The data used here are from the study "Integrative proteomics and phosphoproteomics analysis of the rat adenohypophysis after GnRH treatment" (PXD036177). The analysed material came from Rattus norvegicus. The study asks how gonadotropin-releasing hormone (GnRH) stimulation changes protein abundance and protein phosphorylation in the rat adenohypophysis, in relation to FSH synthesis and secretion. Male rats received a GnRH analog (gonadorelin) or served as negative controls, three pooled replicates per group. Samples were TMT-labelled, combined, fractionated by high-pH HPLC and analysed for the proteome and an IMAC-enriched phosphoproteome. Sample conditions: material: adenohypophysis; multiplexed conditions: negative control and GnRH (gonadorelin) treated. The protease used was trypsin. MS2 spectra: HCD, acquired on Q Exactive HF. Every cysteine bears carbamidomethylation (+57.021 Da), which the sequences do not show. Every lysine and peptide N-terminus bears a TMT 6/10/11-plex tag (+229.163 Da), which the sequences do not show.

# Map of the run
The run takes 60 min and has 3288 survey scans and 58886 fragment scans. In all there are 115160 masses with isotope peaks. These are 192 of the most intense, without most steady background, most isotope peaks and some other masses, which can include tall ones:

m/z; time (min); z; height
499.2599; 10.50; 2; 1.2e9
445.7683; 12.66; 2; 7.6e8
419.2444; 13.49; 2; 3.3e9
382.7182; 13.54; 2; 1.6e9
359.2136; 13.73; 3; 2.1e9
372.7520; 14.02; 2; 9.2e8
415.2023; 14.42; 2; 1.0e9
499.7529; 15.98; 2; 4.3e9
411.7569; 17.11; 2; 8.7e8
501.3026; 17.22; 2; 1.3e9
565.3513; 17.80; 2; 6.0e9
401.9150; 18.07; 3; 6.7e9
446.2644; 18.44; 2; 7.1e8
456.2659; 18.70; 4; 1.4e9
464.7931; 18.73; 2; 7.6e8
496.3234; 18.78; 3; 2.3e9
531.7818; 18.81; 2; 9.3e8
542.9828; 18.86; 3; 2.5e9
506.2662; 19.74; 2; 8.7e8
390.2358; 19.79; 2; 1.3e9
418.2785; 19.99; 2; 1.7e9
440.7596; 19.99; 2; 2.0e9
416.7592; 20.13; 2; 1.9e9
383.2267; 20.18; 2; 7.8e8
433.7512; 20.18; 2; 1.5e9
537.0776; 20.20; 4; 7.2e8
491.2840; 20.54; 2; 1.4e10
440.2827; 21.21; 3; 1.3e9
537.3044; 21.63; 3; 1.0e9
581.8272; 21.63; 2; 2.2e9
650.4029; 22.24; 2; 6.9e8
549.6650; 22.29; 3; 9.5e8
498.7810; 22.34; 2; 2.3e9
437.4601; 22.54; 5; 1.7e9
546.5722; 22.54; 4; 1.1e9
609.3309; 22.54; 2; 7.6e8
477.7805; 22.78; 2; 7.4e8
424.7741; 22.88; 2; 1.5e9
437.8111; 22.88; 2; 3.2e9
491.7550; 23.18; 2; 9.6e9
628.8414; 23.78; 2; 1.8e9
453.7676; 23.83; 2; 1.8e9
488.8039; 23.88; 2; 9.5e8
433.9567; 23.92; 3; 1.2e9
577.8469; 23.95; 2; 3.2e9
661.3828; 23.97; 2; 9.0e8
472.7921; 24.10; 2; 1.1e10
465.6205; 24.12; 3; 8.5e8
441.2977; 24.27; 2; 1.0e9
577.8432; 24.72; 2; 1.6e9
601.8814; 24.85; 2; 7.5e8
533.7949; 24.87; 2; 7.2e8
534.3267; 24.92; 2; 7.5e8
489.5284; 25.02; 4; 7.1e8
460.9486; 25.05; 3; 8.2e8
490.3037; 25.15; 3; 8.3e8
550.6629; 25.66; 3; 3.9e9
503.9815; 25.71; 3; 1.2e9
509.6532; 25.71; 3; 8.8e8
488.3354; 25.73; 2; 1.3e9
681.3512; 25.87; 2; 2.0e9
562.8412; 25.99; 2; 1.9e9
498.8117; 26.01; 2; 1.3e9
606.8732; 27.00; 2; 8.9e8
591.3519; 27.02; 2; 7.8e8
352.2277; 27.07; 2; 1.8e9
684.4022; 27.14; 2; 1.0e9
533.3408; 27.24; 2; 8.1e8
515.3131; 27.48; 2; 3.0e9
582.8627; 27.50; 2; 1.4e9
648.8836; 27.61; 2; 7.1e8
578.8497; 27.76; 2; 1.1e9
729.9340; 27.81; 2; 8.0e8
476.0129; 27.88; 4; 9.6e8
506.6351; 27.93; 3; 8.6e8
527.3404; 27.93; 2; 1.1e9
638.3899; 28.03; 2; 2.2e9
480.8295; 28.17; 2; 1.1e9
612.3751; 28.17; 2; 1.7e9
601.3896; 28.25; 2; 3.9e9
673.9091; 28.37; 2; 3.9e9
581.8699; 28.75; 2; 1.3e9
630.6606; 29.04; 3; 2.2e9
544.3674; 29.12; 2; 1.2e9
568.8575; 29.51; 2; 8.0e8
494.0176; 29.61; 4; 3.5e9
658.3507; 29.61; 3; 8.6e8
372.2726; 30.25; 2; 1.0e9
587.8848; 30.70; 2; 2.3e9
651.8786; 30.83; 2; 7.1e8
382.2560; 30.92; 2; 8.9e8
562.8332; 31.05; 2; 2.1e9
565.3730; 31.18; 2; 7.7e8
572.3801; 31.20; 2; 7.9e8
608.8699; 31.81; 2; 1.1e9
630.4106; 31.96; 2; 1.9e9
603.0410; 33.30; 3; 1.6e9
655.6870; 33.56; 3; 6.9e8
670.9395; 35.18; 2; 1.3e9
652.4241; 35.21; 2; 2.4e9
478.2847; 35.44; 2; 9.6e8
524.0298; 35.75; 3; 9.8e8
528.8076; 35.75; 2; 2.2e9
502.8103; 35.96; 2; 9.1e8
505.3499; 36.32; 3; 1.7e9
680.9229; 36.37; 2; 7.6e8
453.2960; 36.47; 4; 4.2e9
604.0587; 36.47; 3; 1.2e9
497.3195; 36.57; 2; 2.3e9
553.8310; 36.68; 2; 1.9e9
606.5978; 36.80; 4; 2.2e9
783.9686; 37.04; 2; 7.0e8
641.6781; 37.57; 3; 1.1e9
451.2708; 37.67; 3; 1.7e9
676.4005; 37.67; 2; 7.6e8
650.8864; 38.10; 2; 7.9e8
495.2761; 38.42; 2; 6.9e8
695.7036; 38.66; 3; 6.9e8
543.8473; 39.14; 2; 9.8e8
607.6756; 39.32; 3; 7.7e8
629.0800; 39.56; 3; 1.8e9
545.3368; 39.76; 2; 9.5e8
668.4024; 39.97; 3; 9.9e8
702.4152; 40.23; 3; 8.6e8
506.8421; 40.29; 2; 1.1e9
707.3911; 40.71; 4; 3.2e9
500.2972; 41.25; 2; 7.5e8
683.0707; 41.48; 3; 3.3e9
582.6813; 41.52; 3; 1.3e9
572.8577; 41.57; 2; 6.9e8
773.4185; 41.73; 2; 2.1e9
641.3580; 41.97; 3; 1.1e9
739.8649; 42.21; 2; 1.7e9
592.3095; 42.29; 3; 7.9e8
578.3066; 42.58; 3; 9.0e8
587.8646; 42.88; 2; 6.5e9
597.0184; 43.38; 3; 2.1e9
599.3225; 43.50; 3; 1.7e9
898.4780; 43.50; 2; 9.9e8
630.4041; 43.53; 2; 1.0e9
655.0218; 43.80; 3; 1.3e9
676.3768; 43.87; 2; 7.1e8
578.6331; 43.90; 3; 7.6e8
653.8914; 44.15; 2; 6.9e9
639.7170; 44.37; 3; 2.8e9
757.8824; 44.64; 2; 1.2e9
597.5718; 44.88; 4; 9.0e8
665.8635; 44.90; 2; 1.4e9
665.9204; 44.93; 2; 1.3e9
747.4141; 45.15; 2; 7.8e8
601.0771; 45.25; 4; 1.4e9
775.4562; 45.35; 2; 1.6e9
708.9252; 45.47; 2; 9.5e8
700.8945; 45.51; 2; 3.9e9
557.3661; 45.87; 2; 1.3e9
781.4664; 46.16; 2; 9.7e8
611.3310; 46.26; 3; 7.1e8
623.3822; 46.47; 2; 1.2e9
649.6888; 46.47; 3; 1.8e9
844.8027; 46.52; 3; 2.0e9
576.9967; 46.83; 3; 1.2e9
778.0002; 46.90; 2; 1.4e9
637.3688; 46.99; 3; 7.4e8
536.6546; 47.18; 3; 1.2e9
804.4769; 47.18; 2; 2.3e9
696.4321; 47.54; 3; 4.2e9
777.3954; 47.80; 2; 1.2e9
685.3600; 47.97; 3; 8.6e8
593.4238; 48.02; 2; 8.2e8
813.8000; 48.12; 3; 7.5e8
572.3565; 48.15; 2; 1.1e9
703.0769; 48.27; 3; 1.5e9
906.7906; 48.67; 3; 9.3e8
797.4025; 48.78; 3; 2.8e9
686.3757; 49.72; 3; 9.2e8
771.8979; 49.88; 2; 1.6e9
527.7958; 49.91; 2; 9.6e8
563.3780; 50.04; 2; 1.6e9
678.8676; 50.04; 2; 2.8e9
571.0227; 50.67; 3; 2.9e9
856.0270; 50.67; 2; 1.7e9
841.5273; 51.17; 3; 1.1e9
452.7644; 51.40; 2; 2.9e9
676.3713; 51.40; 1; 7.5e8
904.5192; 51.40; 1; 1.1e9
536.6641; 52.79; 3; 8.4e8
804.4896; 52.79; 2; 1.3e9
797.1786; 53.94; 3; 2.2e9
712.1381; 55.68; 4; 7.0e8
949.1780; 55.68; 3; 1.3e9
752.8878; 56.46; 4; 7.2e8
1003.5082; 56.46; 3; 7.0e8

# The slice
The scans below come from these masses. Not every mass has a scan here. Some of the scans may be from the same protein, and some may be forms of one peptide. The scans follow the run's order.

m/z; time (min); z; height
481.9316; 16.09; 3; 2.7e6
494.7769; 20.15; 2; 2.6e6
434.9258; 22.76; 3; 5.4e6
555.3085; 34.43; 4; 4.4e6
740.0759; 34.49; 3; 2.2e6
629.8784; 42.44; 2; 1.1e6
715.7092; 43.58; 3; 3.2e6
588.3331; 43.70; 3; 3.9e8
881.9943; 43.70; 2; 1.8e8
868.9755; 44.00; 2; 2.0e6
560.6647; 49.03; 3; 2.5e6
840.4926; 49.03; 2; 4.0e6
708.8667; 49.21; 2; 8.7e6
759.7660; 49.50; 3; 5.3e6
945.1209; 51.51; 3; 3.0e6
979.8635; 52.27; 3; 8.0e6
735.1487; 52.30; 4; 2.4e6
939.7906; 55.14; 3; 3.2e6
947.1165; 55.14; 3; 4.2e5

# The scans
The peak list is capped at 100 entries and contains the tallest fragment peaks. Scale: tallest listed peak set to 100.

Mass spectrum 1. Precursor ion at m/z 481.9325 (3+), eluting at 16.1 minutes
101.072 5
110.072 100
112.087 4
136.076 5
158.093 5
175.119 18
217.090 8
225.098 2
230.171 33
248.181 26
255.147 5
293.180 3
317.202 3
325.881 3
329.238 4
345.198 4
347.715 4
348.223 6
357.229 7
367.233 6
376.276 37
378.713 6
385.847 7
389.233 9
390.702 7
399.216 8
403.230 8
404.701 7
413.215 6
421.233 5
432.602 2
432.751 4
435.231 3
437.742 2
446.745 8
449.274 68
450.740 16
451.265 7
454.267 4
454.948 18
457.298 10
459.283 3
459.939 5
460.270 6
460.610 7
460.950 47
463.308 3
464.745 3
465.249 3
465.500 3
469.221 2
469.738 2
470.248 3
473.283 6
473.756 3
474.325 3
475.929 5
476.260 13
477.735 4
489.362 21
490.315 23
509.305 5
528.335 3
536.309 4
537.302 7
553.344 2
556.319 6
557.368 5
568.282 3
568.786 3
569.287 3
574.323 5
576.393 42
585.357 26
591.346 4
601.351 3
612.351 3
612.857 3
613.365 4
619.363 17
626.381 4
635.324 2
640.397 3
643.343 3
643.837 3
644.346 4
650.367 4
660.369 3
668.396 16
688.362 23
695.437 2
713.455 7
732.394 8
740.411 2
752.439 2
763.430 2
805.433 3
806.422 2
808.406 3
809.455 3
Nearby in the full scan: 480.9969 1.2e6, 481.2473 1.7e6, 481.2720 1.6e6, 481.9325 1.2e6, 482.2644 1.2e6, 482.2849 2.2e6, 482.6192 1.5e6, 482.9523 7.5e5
Marked peaks: y1 = 376.276 | y2 = 490.315 | y3 = 619.363 | y4++ = 378.713 | b3 = 574.323 | b4 = 688.362 | b5++ = 413.215 | b6++ = 477.735 | y3-H2O = 601.351 | b5-NH3 = 808.406 | b5-NH3++ = 404.701 | b6-NH3++ = 469.221 | a4 = 660.369 | prec-H2O+++ = 475.929 | prec-NH3+++ = 476.260 | imm H = 110.072 | whole tag = 230.171
Likeliest peptide: GWTNHENK (95%)
Protein: UEV and lactate/malate dehyrogenase domains (Uevld, A0A8I6ALM7)

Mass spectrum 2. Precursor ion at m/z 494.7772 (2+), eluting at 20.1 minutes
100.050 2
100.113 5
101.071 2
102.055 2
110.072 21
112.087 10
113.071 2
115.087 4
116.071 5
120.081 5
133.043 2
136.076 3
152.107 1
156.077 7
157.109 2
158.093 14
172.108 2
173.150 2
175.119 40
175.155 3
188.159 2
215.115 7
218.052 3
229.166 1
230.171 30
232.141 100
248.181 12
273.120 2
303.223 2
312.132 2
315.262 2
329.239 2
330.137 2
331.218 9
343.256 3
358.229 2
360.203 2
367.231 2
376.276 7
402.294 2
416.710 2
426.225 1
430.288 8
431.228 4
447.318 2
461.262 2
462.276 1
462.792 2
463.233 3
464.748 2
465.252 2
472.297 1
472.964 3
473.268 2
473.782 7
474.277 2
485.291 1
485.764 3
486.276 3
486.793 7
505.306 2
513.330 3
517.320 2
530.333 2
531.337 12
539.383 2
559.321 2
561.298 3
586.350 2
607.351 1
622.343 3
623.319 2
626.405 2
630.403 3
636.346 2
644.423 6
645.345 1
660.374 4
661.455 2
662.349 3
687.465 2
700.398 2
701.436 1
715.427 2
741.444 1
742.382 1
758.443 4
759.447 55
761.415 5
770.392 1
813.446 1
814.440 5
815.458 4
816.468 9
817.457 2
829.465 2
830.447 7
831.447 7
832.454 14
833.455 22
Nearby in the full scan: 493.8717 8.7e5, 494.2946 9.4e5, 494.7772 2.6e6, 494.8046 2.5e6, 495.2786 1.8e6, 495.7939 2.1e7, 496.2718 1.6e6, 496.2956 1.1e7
Marked peaks: no ion series assigned
Likeliest peptide: not identified

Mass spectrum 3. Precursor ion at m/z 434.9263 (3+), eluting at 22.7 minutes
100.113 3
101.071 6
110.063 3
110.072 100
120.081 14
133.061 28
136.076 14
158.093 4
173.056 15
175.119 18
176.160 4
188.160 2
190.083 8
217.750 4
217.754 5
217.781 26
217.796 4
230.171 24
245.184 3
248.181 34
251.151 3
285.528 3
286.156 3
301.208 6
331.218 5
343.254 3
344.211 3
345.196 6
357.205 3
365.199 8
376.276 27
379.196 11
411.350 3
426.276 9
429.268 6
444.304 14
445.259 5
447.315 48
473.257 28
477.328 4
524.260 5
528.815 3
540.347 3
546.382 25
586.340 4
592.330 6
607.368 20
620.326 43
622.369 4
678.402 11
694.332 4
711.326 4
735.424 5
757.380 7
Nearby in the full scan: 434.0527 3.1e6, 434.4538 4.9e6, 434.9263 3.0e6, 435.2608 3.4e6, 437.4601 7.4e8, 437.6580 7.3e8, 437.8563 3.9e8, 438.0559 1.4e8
Marked peaks: y1 = 376.276 | y2 = 447.315 | y3 = 546.382 | b1 = 344.211 | b2 = 473.257 | b3 = 620.326 | b4 = 757.380 | b4++ = 379.196 | a2 = 445.259 | a3 = 592.330 | imm H = 110.072 | imm F = 120.081 | whole tag = 230.171
Likeliest peptide: NEFHVAK (99%)
Protein: Tectonin beta-propeller repeat containing 2 (Tecpr2, A0ABK0LI88)

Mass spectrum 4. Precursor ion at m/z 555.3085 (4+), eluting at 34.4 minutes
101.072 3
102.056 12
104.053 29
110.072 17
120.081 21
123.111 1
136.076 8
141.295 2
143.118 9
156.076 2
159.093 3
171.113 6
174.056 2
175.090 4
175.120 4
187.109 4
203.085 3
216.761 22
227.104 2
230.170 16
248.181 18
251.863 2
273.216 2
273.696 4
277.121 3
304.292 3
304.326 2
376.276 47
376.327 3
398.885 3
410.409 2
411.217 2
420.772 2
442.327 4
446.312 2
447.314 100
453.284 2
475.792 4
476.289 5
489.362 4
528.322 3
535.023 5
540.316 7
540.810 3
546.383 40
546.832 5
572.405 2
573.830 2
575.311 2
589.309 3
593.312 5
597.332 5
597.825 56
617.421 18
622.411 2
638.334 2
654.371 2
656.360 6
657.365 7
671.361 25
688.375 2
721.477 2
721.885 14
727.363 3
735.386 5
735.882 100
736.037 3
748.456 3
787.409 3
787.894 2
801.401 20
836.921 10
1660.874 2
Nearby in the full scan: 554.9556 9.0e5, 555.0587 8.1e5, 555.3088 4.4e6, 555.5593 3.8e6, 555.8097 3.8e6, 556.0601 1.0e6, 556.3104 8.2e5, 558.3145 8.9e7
Marked peaks: y1 = 376.276 | y2 = 447.314 | y3 = 546.383 | y3++ = 273.696 | y4 = 617.421 | y5 = 748.456 | b4 = 721.477 | b6++ = 475.792 | b7++ = 540.316 | b8++ = 597.825 | b8+++ = 398.885 | b9++ = 671.361 | b10++ = 735.882 | b11++ = 801.401 | b12++ = 836.921 | b8-NH3++ = 589.309 | b10-NH3++ = 727.363 | internal AV-CO = 143.118 | internal AV = 171.113 | internal MA-CO = 175.090 | internal MA = 203.085 | internal FE = 277.121 | imm Q = 101.072 | imm E = 102.056 | imm M = 104.053 | imm H = 110.072 | imm F = 120.081 | whole tag = 230.170
Likeliest peptide: RVHVTQEDFEMAVAK (99%)
Protein: 26S proteasome regulatory subunit 8 (Psmc5, P62198)

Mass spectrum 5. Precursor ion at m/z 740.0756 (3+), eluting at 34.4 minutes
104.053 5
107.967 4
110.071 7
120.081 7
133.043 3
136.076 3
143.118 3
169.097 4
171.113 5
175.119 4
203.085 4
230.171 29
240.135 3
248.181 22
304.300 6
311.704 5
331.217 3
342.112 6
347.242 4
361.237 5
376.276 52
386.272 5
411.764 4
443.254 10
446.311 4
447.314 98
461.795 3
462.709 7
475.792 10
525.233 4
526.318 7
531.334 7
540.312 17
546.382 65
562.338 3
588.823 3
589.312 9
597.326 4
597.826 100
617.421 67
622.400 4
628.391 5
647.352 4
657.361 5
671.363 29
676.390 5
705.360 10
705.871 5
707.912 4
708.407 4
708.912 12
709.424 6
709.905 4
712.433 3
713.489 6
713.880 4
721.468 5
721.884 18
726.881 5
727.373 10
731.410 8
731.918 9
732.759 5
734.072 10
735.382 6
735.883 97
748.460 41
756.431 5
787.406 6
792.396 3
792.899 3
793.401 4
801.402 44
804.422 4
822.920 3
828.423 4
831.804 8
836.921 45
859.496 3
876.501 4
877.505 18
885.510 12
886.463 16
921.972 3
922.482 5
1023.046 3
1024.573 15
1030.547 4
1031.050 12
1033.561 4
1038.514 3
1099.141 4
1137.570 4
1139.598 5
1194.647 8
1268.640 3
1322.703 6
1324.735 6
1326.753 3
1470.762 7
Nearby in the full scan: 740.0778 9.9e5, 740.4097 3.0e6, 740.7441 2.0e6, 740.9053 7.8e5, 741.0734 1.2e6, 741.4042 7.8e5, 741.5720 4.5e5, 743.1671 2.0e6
The same neutral mass as scan 4, in a different charge state and at about the same time. Recurring here: that scan's b10++, b11++, b12++, y1, y2, y3, y4 and y5.
Marked peaks: y1 = 376.276 | y2 = 447.314 | y3 = 546.382 | y4 = 617.421 | y5 = 748.460 | y6 = 877.505 | y7 = 1024.573 | y8 = 1139.598 | y9 = 1268.640 | b1 = 386.272 | b3 = 622.400 | b3++ = 311.704 | b4 = 721.468 | b4++ = 361.237 | b5++ = 411.764 | b6++ = 475.792 | b7++ = 540.312 | b8 = 1194.647 | b8++ = 597.826 | b9++ = 671.363 | b10 = 1470.762 | b10++ = 735.883 | b11++ = 801.402 | b12++ = 836.921 | b13++ = 886.463 | b14++ = 921.972 | y6-H2O = 859.496 | b8-H2O++ = 588.823 | b8-NH3++ = 589.312 | b10-H2O++ = 726.881 | b10-NH3++ = 727.373 | b11-H2O++ = 792.396 | prec-H2O+++ = 734.072 | internal AV-CO = 143.118 | internal AV = 171.113 | internal MA = 203.085 | imm M = 104.053 | imm H = 110.071 | imm F = 120.081 | whole tag = 230.171 | b11-H2O++ iso1 = 792.899 | b11-H2O++ iso2 = 793.401
Likeliest peptide: RVHVTQEDFEMAVAK (99%)
Protein: 26S proteasome regulatory subunit 8 (Psmc5, P62198)

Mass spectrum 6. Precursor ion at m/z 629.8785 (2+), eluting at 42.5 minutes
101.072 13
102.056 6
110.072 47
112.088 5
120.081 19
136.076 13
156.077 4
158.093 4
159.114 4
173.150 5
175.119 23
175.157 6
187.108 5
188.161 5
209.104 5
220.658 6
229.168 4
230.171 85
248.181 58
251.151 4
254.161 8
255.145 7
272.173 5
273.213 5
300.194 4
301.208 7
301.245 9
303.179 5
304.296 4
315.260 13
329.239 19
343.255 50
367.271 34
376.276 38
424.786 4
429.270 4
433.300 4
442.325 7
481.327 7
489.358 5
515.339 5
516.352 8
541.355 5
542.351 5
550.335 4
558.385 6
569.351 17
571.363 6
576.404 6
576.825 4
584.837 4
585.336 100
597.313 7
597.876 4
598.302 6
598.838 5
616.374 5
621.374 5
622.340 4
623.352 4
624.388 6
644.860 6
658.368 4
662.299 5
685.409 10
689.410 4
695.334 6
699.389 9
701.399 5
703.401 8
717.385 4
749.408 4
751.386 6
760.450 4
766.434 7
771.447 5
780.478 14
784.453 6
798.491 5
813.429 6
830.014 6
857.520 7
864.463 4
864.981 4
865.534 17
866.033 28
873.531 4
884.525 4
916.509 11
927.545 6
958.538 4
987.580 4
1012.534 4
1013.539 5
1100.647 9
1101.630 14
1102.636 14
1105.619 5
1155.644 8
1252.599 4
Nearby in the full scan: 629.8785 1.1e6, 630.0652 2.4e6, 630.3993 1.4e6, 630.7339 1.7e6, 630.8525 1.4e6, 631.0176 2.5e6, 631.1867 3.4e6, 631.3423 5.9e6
Marked peaks: y1 = 175.119 | y2 = 272.173 | y8 = 958.538 | b1 = 301.208 | b2 = 429.270 | b3 = 542.351 | b4 = 689.410 | b5 = 760.450 | b6 = 873.531 | b7 = 987.580 | y1-NH3 = 158.093 | y2-H2O = 254.161 | y2-NH3 = 255.145 | a1 = 273.213 | prec-NH3++ = 621.374 | imm Q = 101.072 | imm R-NH3 = 112.088 | imm F = 120.081 | whole tag = 230.171
Likeliest peptide: AQLFALNPR (90%)
Protein: Protocadherin gamma a12 (Pcdhga12, D4A498)

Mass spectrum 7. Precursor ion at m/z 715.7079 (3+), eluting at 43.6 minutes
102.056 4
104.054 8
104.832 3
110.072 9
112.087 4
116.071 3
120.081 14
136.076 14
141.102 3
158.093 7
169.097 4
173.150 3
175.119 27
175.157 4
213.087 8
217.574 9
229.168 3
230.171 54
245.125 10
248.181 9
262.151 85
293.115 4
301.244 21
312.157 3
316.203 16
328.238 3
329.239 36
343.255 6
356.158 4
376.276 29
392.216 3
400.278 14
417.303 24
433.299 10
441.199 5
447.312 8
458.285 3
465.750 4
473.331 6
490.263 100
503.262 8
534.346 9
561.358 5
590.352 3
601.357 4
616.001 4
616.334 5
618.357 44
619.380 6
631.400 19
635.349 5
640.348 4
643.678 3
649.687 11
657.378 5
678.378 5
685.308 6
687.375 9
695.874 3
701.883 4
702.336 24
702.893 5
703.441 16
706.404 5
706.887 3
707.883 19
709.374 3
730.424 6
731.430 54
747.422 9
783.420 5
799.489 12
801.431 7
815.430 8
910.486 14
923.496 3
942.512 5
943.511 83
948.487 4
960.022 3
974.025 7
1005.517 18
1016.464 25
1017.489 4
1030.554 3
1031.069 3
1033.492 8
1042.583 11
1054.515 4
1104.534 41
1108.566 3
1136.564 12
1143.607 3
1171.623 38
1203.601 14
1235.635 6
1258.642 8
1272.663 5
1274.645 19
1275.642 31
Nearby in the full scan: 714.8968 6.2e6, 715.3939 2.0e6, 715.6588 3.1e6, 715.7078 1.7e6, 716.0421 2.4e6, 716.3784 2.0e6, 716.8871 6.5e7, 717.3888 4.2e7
Marked peaks: y1 = 376.276 | y2 = 447.312 | y3 = 561.358 | y5 = 747.422 | y6 = 910.486 | b4 = 657.378 | b6 = 801.431 | b8 = 1005.517 | b9 = 1136.564 | b10 = 1235.635 | y4-NH3 = 601.357 | b4-NH3 = 640.348 | b6-H2O = 783.420 | a9 = 1108.566 | imm E = 102.056 | imm M = 104.054 | imm F = 120.081 | imm Y = 136.076 | whole tag = 230.171
Likeliest peptide: ELGQGSFGMVYEGNAK (90%)
Protein: Insulin receptor (Insr, P15127)

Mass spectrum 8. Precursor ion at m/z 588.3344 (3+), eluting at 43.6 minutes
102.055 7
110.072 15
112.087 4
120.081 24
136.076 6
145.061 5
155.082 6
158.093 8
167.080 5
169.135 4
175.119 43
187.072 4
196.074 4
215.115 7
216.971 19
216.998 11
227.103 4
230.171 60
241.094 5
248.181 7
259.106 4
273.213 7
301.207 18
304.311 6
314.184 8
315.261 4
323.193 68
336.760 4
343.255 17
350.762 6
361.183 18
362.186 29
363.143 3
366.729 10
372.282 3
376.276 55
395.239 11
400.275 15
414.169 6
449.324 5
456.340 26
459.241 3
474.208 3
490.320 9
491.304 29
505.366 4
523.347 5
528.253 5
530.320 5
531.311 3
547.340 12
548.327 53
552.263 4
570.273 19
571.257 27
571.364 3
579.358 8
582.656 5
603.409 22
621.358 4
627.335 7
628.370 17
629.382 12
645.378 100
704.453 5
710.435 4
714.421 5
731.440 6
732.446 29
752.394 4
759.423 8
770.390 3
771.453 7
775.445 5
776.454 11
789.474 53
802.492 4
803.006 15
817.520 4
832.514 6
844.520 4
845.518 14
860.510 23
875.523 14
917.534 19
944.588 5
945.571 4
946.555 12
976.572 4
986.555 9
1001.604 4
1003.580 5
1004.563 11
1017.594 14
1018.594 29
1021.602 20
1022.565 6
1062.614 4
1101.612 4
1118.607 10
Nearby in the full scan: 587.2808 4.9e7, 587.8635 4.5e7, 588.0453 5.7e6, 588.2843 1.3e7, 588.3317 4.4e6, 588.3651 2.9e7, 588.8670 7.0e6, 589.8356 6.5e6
Marked peaks: y1 = 376.276 | y2 = 491.304 | y3 = 548.327 | y4 = 645.378 | y4++ = 323.193 | y5 = 759.423 | b1 = 343.255 | b2 = 456.340 | b3 = 603.409 | b4 = 732.446 | b5 = 789.474 | b6 = 860.510 | b7 = 917.534 | b8 = 1004.563 | b9 = 1118.607 | y3-H2O = 530.320 | y4-H2O++ = 314.184 | b8-H2O = 986.555 | a1 = 315.261 | a4 = 704.453 | a6 = 832.514 | a8 = 976.572 | prec-NH3+++ = 582.656 | internal GS = 145.061 | internal PG = 155.082 | internal EG = 187.072 | internal GSN-H2O = 241.094 | internal GSN = 259.106 | imm E = 102.055 | imm F = 120.081 | whole tag = 230.171
Likeliest peptide: LLFEGAGSNPGDK (90%)
Protein: V-type proton ATPase subunit (Atp6v0d1, Q5M7T6)

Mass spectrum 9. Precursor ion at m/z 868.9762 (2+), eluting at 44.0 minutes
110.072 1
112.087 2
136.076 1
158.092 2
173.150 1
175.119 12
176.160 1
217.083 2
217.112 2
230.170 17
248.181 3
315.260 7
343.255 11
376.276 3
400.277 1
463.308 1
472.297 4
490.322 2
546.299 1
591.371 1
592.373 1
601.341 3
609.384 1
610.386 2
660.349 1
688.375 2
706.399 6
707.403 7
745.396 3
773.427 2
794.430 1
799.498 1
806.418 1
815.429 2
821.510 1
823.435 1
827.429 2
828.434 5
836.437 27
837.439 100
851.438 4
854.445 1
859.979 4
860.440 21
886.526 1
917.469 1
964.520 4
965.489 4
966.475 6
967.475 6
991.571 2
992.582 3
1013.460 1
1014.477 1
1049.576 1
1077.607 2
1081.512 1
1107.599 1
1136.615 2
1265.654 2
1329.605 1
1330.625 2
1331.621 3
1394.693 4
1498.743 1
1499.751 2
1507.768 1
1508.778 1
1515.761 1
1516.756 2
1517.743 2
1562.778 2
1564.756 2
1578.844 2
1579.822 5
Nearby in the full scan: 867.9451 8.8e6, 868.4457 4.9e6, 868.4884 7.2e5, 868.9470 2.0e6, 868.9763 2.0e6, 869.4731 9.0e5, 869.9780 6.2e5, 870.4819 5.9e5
Marked peaks: y1 = 175.119 | y5 = 546.299 | y6 = 660.349 | y7 = 773.427 | y9 = 1049.576 | y10 = 1136.615 | y11 = 1265.654 | y12 = 1394.693 | b1 = 343.255 | b2 = 472.297 | b3 = 601.341 | b4 = 688.375 | b5 = 851.438 | b6 = 964.520 | b7 = 1077.607 | y1-NH3 = 158.092 | a1 = 315.260 | imm R-NH3 = 112.087 | imm Y = 136.076 | whole tag = 230.170
Likeliest peptide: IEESYILNSNLGR (99%)
Protein: Leukocyte elastase inhibitor A (Serpinb1a, Q4G075)

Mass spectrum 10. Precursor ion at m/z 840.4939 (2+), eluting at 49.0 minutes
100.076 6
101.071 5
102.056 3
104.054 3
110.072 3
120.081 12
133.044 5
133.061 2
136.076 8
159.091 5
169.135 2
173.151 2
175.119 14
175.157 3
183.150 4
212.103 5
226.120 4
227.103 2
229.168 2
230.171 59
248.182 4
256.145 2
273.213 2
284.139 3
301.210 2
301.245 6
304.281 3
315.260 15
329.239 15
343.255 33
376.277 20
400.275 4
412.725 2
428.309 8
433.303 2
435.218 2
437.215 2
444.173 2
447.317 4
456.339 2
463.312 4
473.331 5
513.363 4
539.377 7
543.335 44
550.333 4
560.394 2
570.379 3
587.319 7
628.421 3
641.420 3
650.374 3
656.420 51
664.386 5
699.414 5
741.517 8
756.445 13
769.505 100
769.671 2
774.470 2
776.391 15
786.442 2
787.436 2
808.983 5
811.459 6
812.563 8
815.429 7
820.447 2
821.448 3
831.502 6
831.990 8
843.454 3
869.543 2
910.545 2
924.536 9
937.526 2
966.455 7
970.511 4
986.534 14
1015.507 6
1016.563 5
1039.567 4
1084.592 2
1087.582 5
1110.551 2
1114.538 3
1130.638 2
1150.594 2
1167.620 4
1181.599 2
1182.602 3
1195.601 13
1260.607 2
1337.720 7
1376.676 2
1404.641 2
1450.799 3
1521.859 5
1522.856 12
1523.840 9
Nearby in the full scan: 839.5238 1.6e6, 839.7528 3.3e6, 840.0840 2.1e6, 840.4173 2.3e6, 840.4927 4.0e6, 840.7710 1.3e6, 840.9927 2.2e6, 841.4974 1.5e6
Marked peaks: y1 = 376.277 | y2 = 463.312 | y3 = 550.333 | y4 = 664.386 | y5 = 811.459 | y6 = 924.536 | y7 = 1039.567 | y8 = 1167.620 | y10 = 1337.720 | b1 = 343.255 | b2 = 400.275 | b3 = 513.363 | b4 = 641.420 | b5 = 756.445 | b6 = 869.543 | b8 = 1130.638 | y8-NH3 = 1150.594 | a1 = 315.260 | prec-NH3++ = 831.990 | imm Q = 101.071 | imm F = 120.081 | whole tag = 230.171
Likeliest peptide: LGLQDLFNSSK (99%)
Protein: Leukocyte elastase inhibitor A (Serpinb1a, Q4G075)

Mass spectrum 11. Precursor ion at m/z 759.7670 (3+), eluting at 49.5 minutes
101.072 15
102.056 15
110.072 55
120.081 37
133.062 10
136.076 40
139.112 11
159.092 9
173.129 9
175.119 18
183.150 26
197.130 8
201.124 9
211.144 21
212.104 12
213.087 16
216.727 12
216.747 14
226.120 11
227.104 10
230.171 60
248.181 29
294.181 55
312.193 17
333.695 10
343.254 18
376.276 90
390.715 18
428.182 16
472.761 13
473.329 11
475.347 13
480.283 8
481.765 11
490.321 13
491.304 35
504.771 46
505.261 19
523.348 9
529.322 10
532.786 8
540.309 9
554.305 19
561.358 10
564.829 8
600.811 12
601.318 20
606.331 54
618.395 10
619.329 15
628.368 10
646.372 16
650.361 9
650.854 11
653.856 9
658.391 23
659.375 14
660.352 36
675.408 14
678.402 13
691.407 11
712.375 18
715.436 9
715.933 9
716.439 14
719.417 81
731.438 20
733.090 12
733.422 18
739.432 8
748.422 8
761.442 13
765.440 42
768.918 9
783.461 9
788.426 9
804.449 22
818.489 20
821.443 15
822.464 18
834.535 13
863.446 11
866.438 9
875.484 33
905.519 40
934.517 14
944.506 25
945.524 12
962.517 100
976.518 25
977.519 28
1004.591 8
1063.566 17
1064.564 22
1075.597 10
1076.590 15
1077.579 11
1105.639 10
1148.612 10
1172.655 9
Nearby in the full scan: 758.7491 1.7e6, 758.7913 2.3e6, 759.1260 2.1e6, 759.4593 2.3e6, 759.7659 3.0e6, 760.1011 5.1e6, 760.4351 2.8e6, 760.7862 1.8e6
Marked peaks: y1 = 376.276 | y2 = 491.304 | y3 = 606.331 | y4 = 719.417 | y5 = 818.489 | y6 = 905.519 | y7 = 1004.591 | y8 = 1105.639 | y10++ = 658.391 | b2 = 490.321 | b3 = 561.358 | b4 = 675.408 | b5 = 804.449 | b6 = 875.484 | b7 = 962.517 | b9 = 1172.655 | b7-H2O = 944.506 | internal PLT-H2O = 294.181 | internal PLT = 312.193 | imm E = 102.056 | imm F = 120.081 | whole tag = 230.171
Likeliest peptide: FLANEASPLTVSVIDDK (99%)
Protein: V-type proton ATPase subunit (Atp6v0d1, Q5M7T6)

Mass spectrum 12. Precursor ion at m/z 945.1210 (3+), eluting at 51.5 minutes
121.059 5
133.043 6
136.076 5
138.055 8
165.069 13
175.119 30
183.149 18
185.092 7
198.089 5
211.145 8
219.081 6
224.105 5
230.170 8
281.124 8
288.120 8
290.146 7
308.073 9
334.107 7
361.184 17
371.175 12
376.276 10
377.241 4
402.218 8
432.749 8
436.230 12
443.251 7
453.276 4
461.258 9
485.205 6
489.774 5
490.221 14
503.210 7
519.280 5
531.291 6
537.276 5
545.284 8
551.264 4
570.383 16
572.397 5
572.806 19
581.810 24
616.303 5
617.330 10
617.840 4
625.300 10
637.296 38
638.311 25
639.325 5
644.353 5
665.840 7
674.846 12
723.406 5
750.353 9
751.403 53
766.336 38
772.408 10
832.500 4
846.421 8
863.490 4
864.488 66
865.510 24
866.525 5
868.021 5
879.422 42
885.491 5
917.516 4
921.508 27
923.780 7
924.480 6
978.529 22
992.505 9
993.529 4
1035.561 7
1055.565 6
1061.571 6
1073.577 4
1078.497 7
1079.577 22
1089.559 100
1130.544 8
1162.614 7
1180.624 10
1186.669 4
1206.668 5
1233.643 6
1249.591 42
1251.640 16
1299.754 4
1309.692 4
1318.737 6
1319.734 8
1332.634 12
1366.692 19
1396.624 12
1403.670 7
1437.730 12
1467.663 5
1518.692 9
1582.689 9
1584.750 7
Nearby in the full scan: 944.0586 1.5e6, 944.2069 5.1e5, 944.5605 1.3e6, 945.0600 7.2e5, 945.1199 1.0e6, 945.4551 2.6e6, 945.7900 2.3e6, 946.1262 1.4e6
Marked peaks: y1 = 175.119 | y2 = 290.146 | y3 = 361.184 | y5 = 637.296 | y6 = 766.336 | y7 = 879.422 | y8 = 992.505 | y9 = 1089.559 | y9++ = 545.284 | y10 = 1249.591 | y10++ = 625.300 | y11 = 1396.624 | y12 = 1467.663 | y13 = 1582.689 | b1 = 377.241 | b4 = 751.403 | b5 = 864.488 | b6 = 921.508 | b7 = 978.529 | b8 = 1079.577 | b9 = 1180.624 | b11 = 1366.692 | b12 = 1437.730 | b13 = 1584.750 | y11-CH4SO = 1332.634 | y12-CH4SO = 1403.670 | y13-CH4SO = 1518.692 | b8-H2O = 1061.571 | b9-H2O = 1162.614 | b10-H2O = 1233.643 | a4 = 723.406 | internal PI-CO = 183.149 | internal PI = 211.145 | internal AM(+15.99) = 219.081 | internal TAD = 288.120 | internal M(+15.99)C = 308.073 | internal DAM(+15.99) = 334.107 | internal CPI = 371.175 | imm C(cam) = 133.043 | whole tag = 230.170
Likeliest peptide: FCTLLGGTTADAM(+15.99)CPILEFEADR (99%)
Protein: V-type proton ATPase subunit (Atp6v0d1, Q5M7T6)

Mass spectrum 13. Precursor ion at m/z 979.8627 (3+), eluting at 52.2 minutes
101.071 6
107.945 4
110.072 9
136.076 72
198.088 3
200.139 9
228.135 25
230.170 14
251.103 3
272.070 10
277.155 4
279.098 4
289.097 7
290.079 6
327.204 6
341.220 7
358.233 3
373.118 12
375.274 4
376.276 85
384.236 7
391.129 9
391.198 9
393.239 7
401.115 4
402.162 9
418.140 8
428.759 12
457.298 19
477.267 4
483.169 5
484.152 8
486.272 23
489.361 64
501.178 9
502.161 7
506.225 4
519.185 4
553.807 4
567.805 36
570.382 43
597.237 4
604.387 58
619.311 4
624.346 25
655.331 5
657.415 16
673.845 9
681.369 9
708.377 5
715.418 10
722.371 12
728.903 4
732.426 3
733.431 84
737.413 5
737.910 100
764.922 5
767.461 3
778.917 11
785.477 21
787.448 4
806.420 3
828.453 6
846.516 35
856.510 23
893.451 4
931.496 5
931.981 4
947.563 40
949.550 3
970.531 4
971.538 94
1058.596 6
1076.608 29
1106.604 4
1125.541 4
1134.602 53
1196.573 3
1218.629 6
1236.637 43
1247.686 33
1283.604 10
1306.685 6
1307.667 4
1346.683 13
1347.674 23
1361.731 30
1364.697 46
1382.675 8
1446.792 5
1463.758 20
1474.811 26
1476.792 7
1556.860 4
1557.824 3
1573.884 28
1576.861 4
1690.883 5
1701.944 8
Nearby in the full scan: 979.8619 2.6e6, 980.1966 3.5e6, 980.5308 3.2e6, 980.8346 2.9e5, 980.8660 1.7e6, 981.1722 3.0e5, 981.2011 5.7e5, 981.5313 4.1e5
Marked peaks: y1 = 376.276 | y2 = 489.361 | y3 = 604.387 | y4 = 733.431 | y5 = 846.516 | y6 = 947.563 | y7 = 1076.608 | y8 = 1236.637 | y9 = 1364.697 | y10 = 1463.758 | y11 = 1576.861 | y12 = 1690.883 | b2 = 358.233 | b3 = 457.298 | b4 = 570.382 | b5 = 657.415 | b6 = 785.477 | b7 = 856.510 | b8 = 971.538 | b9 = 1134.602 | b10 = 1247.686 | b11 = 1361.731 | b12 = 1474.811 | b13 = 1573.884 | b14 = 1701.944 | y4-H2O = 715.418 | y7-H2O = 1058.596 | y8-H2O = 1218.629 | y9-H2O = 1346.683 | y9-NH3 = 1347.674 | y9-H2O++ = 673.845 | b6-H2O = 767.461 | b13-NH3 = 1556.860 | a9 = 1106.604 | internal LN-CO = 200.139 | internal LN = 228.135 | internal DY-CO = 251.103 | internal CE-H2O = 272.070 | internal YL = 277.155 | internal DY = 279.098 | internal QC = 289.097 | internal CE = 290.079 | internal NLV = 327.204 | internal LNL = 341.220 | internal CET-H2O = 373.118 | internal CET = 391.129 | internal YLN = 391.198 | internal SQAD = 402.162 | internal QCE = 418.140 | internal DYLN = 506.225 | internal QCET = 519.185 | imm Q = 101.071 | imm Y = 136.076 | whole tag = 230.170
Likeliest peptide: AGVLSQADYLNLVQCETLEDLK (99%)
Protein: V-type proton ATPase subunit (Atp6v0d1, Q5M7T6)

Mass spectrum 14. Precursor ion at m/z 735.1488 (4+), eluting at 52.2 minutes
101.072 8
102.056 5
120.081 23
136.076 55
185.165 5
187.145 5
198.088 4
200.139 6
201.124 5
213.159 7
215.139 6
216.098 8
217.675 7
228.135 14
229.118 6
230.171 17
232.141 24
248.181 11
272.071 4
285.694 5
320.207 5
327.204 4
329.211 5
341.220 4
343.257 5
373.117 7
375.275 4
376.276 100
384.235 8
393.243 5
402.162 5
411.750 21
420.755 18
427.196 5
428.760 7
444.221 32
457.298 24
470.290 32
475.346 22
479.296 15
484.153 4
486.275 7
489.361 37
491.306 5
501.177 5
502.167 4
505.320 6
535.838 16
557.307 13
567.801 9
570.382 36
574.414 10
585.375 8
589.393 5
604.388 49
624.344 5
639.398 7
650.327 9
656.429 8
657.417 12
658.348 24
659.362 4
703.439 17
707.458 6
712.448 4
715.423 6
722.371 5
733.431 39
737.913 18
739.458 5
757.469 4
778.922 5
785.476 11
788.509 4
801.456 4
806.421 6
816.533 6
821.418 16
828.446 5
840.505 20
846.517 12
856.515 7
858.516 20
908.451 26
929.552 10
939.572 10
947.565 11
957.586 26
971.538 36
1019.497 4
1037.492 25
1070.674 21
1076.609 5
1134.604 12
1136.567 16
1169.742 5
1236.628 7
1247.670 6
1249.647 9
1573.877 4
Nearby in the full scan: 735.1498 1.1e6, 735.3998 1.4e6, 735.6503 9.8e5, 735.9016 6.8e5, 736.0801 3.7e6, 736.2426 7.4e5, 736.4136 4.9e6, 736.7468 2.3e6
The same neutral mass as scan 13, at another charge and at about the same time. Recurring here: that scan's y1, y2, y3, y4, y5, y6, y7 and y8.
Marked peaks: y1 = 376.276 | y2 = 489.361 | y3 = 604.388 | y4 = 733.431 | y5 = 846.517 | y6 = 947.565 | y7 = 1076.609 | y8 = 1236.628 | b3 = 457.298 | b4 = 570.382 | b5 = 657.417 | b6 = 785.476 | b7 = 856.515 | b8 = 971.538 | b9 = 1134.604 | b13 = 1573.877 | y4-H2O = 715.423 | y6-H2O = 929.552 | b5-H2O = 639.398 | internal NLV = 327.204 | internal LNL = 341.220 | internal SQAD = 402.162 | imm Q = 101.072 | imm E = 102.056 | imm Y = 136.076 | whole tag = 230.171
Likeliest peptide: AGVLSQADYLNLVQCETLEDLK (99%)
Protein: V-type proton ATPase subunit (Atp6v0d1, Q5M7T6)

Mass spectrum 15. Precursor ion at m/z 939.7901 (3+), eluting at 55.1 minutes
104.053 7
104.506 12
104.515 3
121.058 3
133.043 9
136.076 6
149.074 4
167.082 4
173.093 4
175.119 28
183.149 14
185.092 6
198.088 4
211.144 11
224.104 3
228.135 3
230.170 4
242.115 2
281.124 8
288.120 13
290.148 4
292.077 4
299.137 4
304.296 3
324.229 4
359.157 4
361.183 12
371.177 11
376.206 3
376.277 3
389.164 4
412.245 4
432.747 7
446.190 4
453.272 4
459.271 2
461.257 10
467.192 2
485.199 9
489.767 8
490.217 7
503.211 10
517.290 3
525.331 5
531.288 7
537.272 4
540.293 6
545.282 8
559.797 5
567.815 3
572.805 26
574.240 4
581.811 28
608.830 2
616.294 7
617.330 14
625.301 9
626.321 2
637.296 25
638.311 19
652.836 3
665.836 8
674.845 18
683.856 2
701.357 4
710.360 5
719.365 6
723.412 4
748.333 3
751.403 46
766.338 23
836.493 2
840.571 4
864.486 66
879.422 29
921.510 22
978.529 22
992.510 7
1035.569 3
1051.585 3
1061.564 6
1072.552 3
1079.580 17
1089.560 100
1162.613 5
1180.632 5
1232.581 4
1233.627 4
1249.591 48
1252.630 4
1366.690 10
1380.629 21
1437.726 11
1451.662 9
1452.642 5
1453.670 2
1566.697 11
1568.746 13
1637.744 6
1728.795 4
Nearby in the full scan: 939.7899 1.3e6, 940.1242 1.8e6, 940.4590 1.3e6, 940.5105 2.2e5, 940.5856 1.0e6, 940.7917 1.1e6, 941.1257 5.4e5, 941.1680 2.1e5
Compared with scan 12, the neutral mass is about 15.99 Da lighter. The peaks in common include scan 12's y5, y6, y7, y8, y9, y9++, y10 and y10++. Shifted by that mass: scan 12's y11 to 1380.629, y12 to 1451.662, y13 to 1566.697.
Marked peaks: y1 = 175.119 | y2 = 290.148 | y3 = 361.183 | y5 = 637.296 | y6 = 766.338 | y7 = 879.422 | y8 = 992.510 | y9 = 1089.560 | y9++ = 545.282 | y10 = 1249.591 | y10++ = 625.301 | y11 = 1380.629 | y12 = 1451.662 | y13 = 1566.697 | y14 = 1637.744 | b2 = 537.272 | b3 = 638.311 | b4 = 751.403 | b5 = 864.486 | b6 = 921.510 | b7 = 978.529 | b8 = 1079.580 | b9 = 1180.632 | b11 = 1366.690 | b12 = 1437.726 | b14 = 1728.795 | y6-H2O = 748.333 | y10-H2O++ = 616.294 | b8-H2O = 1061.564 | b9-H2O = 1162.613 | a4 = 723.412 | a5 = 836.493 | a8 = 1051.585 | internal TA = 173.093 | internal PI-CO = 183.149 | internal PI = 211.144 | internal LGG = 228.135 | internal TAD = 288.120 | internal MC = 292.077 | internal PIL = 324.229 | internal TADA = 359.157 | internal CPI = 371.177 | internal PILE = 453.272 | imm M = 104.053 | imm C(cam) = 133.043 | whole tag = 230.170
Likeliest peptide: FCTLLGGTTADAMCPILEFEADR (99%)
Protein: V-type proton ATPase subunit (Atp6v0d1, Q5M7T6)

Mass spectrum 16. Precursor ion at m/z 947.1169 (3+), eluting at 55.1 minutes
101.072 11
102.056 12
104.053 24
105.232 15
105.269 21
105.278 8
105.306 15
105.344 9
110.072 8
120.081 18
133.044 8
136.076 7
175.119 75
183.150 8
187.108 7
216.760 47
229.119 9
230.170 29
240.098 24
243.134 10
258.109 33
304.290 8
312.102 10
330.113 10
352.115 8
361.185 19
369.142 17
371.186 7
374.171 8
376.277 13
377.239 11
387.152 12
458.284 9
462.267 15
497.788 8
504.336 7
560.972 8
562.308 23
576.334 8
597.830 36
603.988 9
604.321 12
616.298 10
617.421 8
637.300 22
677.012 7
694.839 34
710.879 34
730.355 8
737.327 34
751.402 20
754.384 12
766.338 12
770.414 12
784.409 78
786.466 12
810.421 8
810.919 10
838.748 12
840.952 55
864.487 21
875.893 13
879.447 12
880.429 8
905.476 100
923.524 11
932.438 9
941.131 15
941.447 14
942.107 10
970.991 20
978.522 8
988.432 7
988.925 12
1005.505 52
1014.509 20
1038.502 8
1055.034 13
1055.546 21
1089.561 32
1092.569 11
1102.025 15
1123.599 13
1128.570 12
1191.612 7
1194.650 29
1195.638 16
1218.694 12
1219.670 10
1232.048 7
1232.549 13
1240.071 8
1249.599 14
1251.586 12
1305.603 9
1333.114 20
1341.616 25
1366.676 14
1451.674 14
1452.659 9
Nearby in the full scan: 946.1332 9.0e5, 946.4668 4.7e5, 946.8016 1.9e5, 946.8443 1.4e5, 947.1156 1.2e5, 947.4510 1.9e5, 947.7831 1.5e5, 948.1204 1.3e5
Relative to scan 15, this peptide measures about 21.98 Da heavier. Recurring here: that scan's b7, y1, y3, y5, y6, y9, y10 and y12.
Marked peaks: y1 = 175.119 | y3 = 361.185 | y5 = 637.300 | y6 = 766.338 | y9 = 1089.561 | y10 = 1249.599 | y12 = 1451.674 | y18++ = 988.432 | y22++ = 1232.048 | b1 = 377.239 | b4 = 751.402 | b5 = 864.487 | b7 = 978.522 | y10-H2O++ = 616.298 | prec-NH3+++ = 941.447 | imm E = 102.056 | imm M = 104.053 | imm F = 120.081 | imm C(cam) = 133.044 | whole tag = 230.170 | y18++ iso1 = 988.925 | y22++ iso1 = 1232.549
Likeliest peptide: FCTLLGGTTADAMCPILEFEADR with a sodium ion in place of a proton (+21.982 Da) (unlocalised) (90%)
Protein: V-type proton ATPase subunit (Atp6v0d1, Q5M7T6)

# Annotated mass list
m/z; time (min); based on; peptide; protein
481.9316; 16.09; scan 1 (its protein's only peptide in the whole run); GWTNHENK; Uevld (rests on one peptide)
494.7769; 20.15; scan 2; unknown; -
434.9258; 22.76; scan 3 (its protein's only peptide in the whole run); NEFHVAK; Tecpr2 (rests on one peptide)
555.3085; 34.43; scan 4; RVHVTQEDFEMAVAK; Psmc5
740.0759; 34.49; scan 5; RVHVTQEDFEMAVAK; Psmc5
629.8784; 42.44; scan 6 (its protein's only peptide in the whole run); AQLFALNPR; Pcdhga12 (rests on one peptide)
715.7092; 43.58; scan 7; ELGQGSFGMVYEGNAK; Insr
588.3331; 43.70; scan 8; LLFEGAGSNPGDK; Atp6v0d1
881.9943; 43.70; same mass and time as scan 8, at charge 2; LLFEGAGSNPGDK; Atp6v0d1
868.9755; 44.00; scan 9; IEESYILNSNLGR; Serpinb1a
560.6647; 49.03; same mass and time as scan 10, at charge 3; LGLQDLFNSSK; Serpinb1a
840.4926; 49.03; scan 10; LGLQDLFNSSK; Serpinb1a
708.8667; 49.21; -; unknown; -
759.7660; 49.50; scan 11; FLANEASPLTVSVIDDK; Atp6v0d1
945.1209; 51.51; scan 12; FCTLLGGTTADAM(+15.99)CPILEFEADR; Atp6v0d1
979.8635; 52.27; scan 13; AGVLSQADYLNLVQCETLEDLK; Atp6v0d1
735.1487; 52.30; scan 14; AGVLSQADYLNLVQCETLEDLK; Atp6v0d1
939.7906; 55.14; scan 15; FCTLLGGTTADAMCPILEFEADR; Atp6v0d1
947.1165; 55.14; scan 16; FCTLLGGTTADAMCPILEFEADR plus a sodium ion in place of a proton (+21.982 Da), site not determined; Atp6v0d1

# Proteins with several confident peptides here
- Scans 8, 11, 12, 13, 14, 15 and 16: 4 peptides of V-type proton ATPase subunit (Atp6v0d1, Q5M7T6). These scans cover residues 25-46, 57-73, 196-218 and 276-288 of its 351 residues.
- Scans 9 and 10: 2 peptides of Leukocyte elastase inhibitor A (Serpinb1a, Q4G075). These scans cover residues 278-301 of its 379 residues.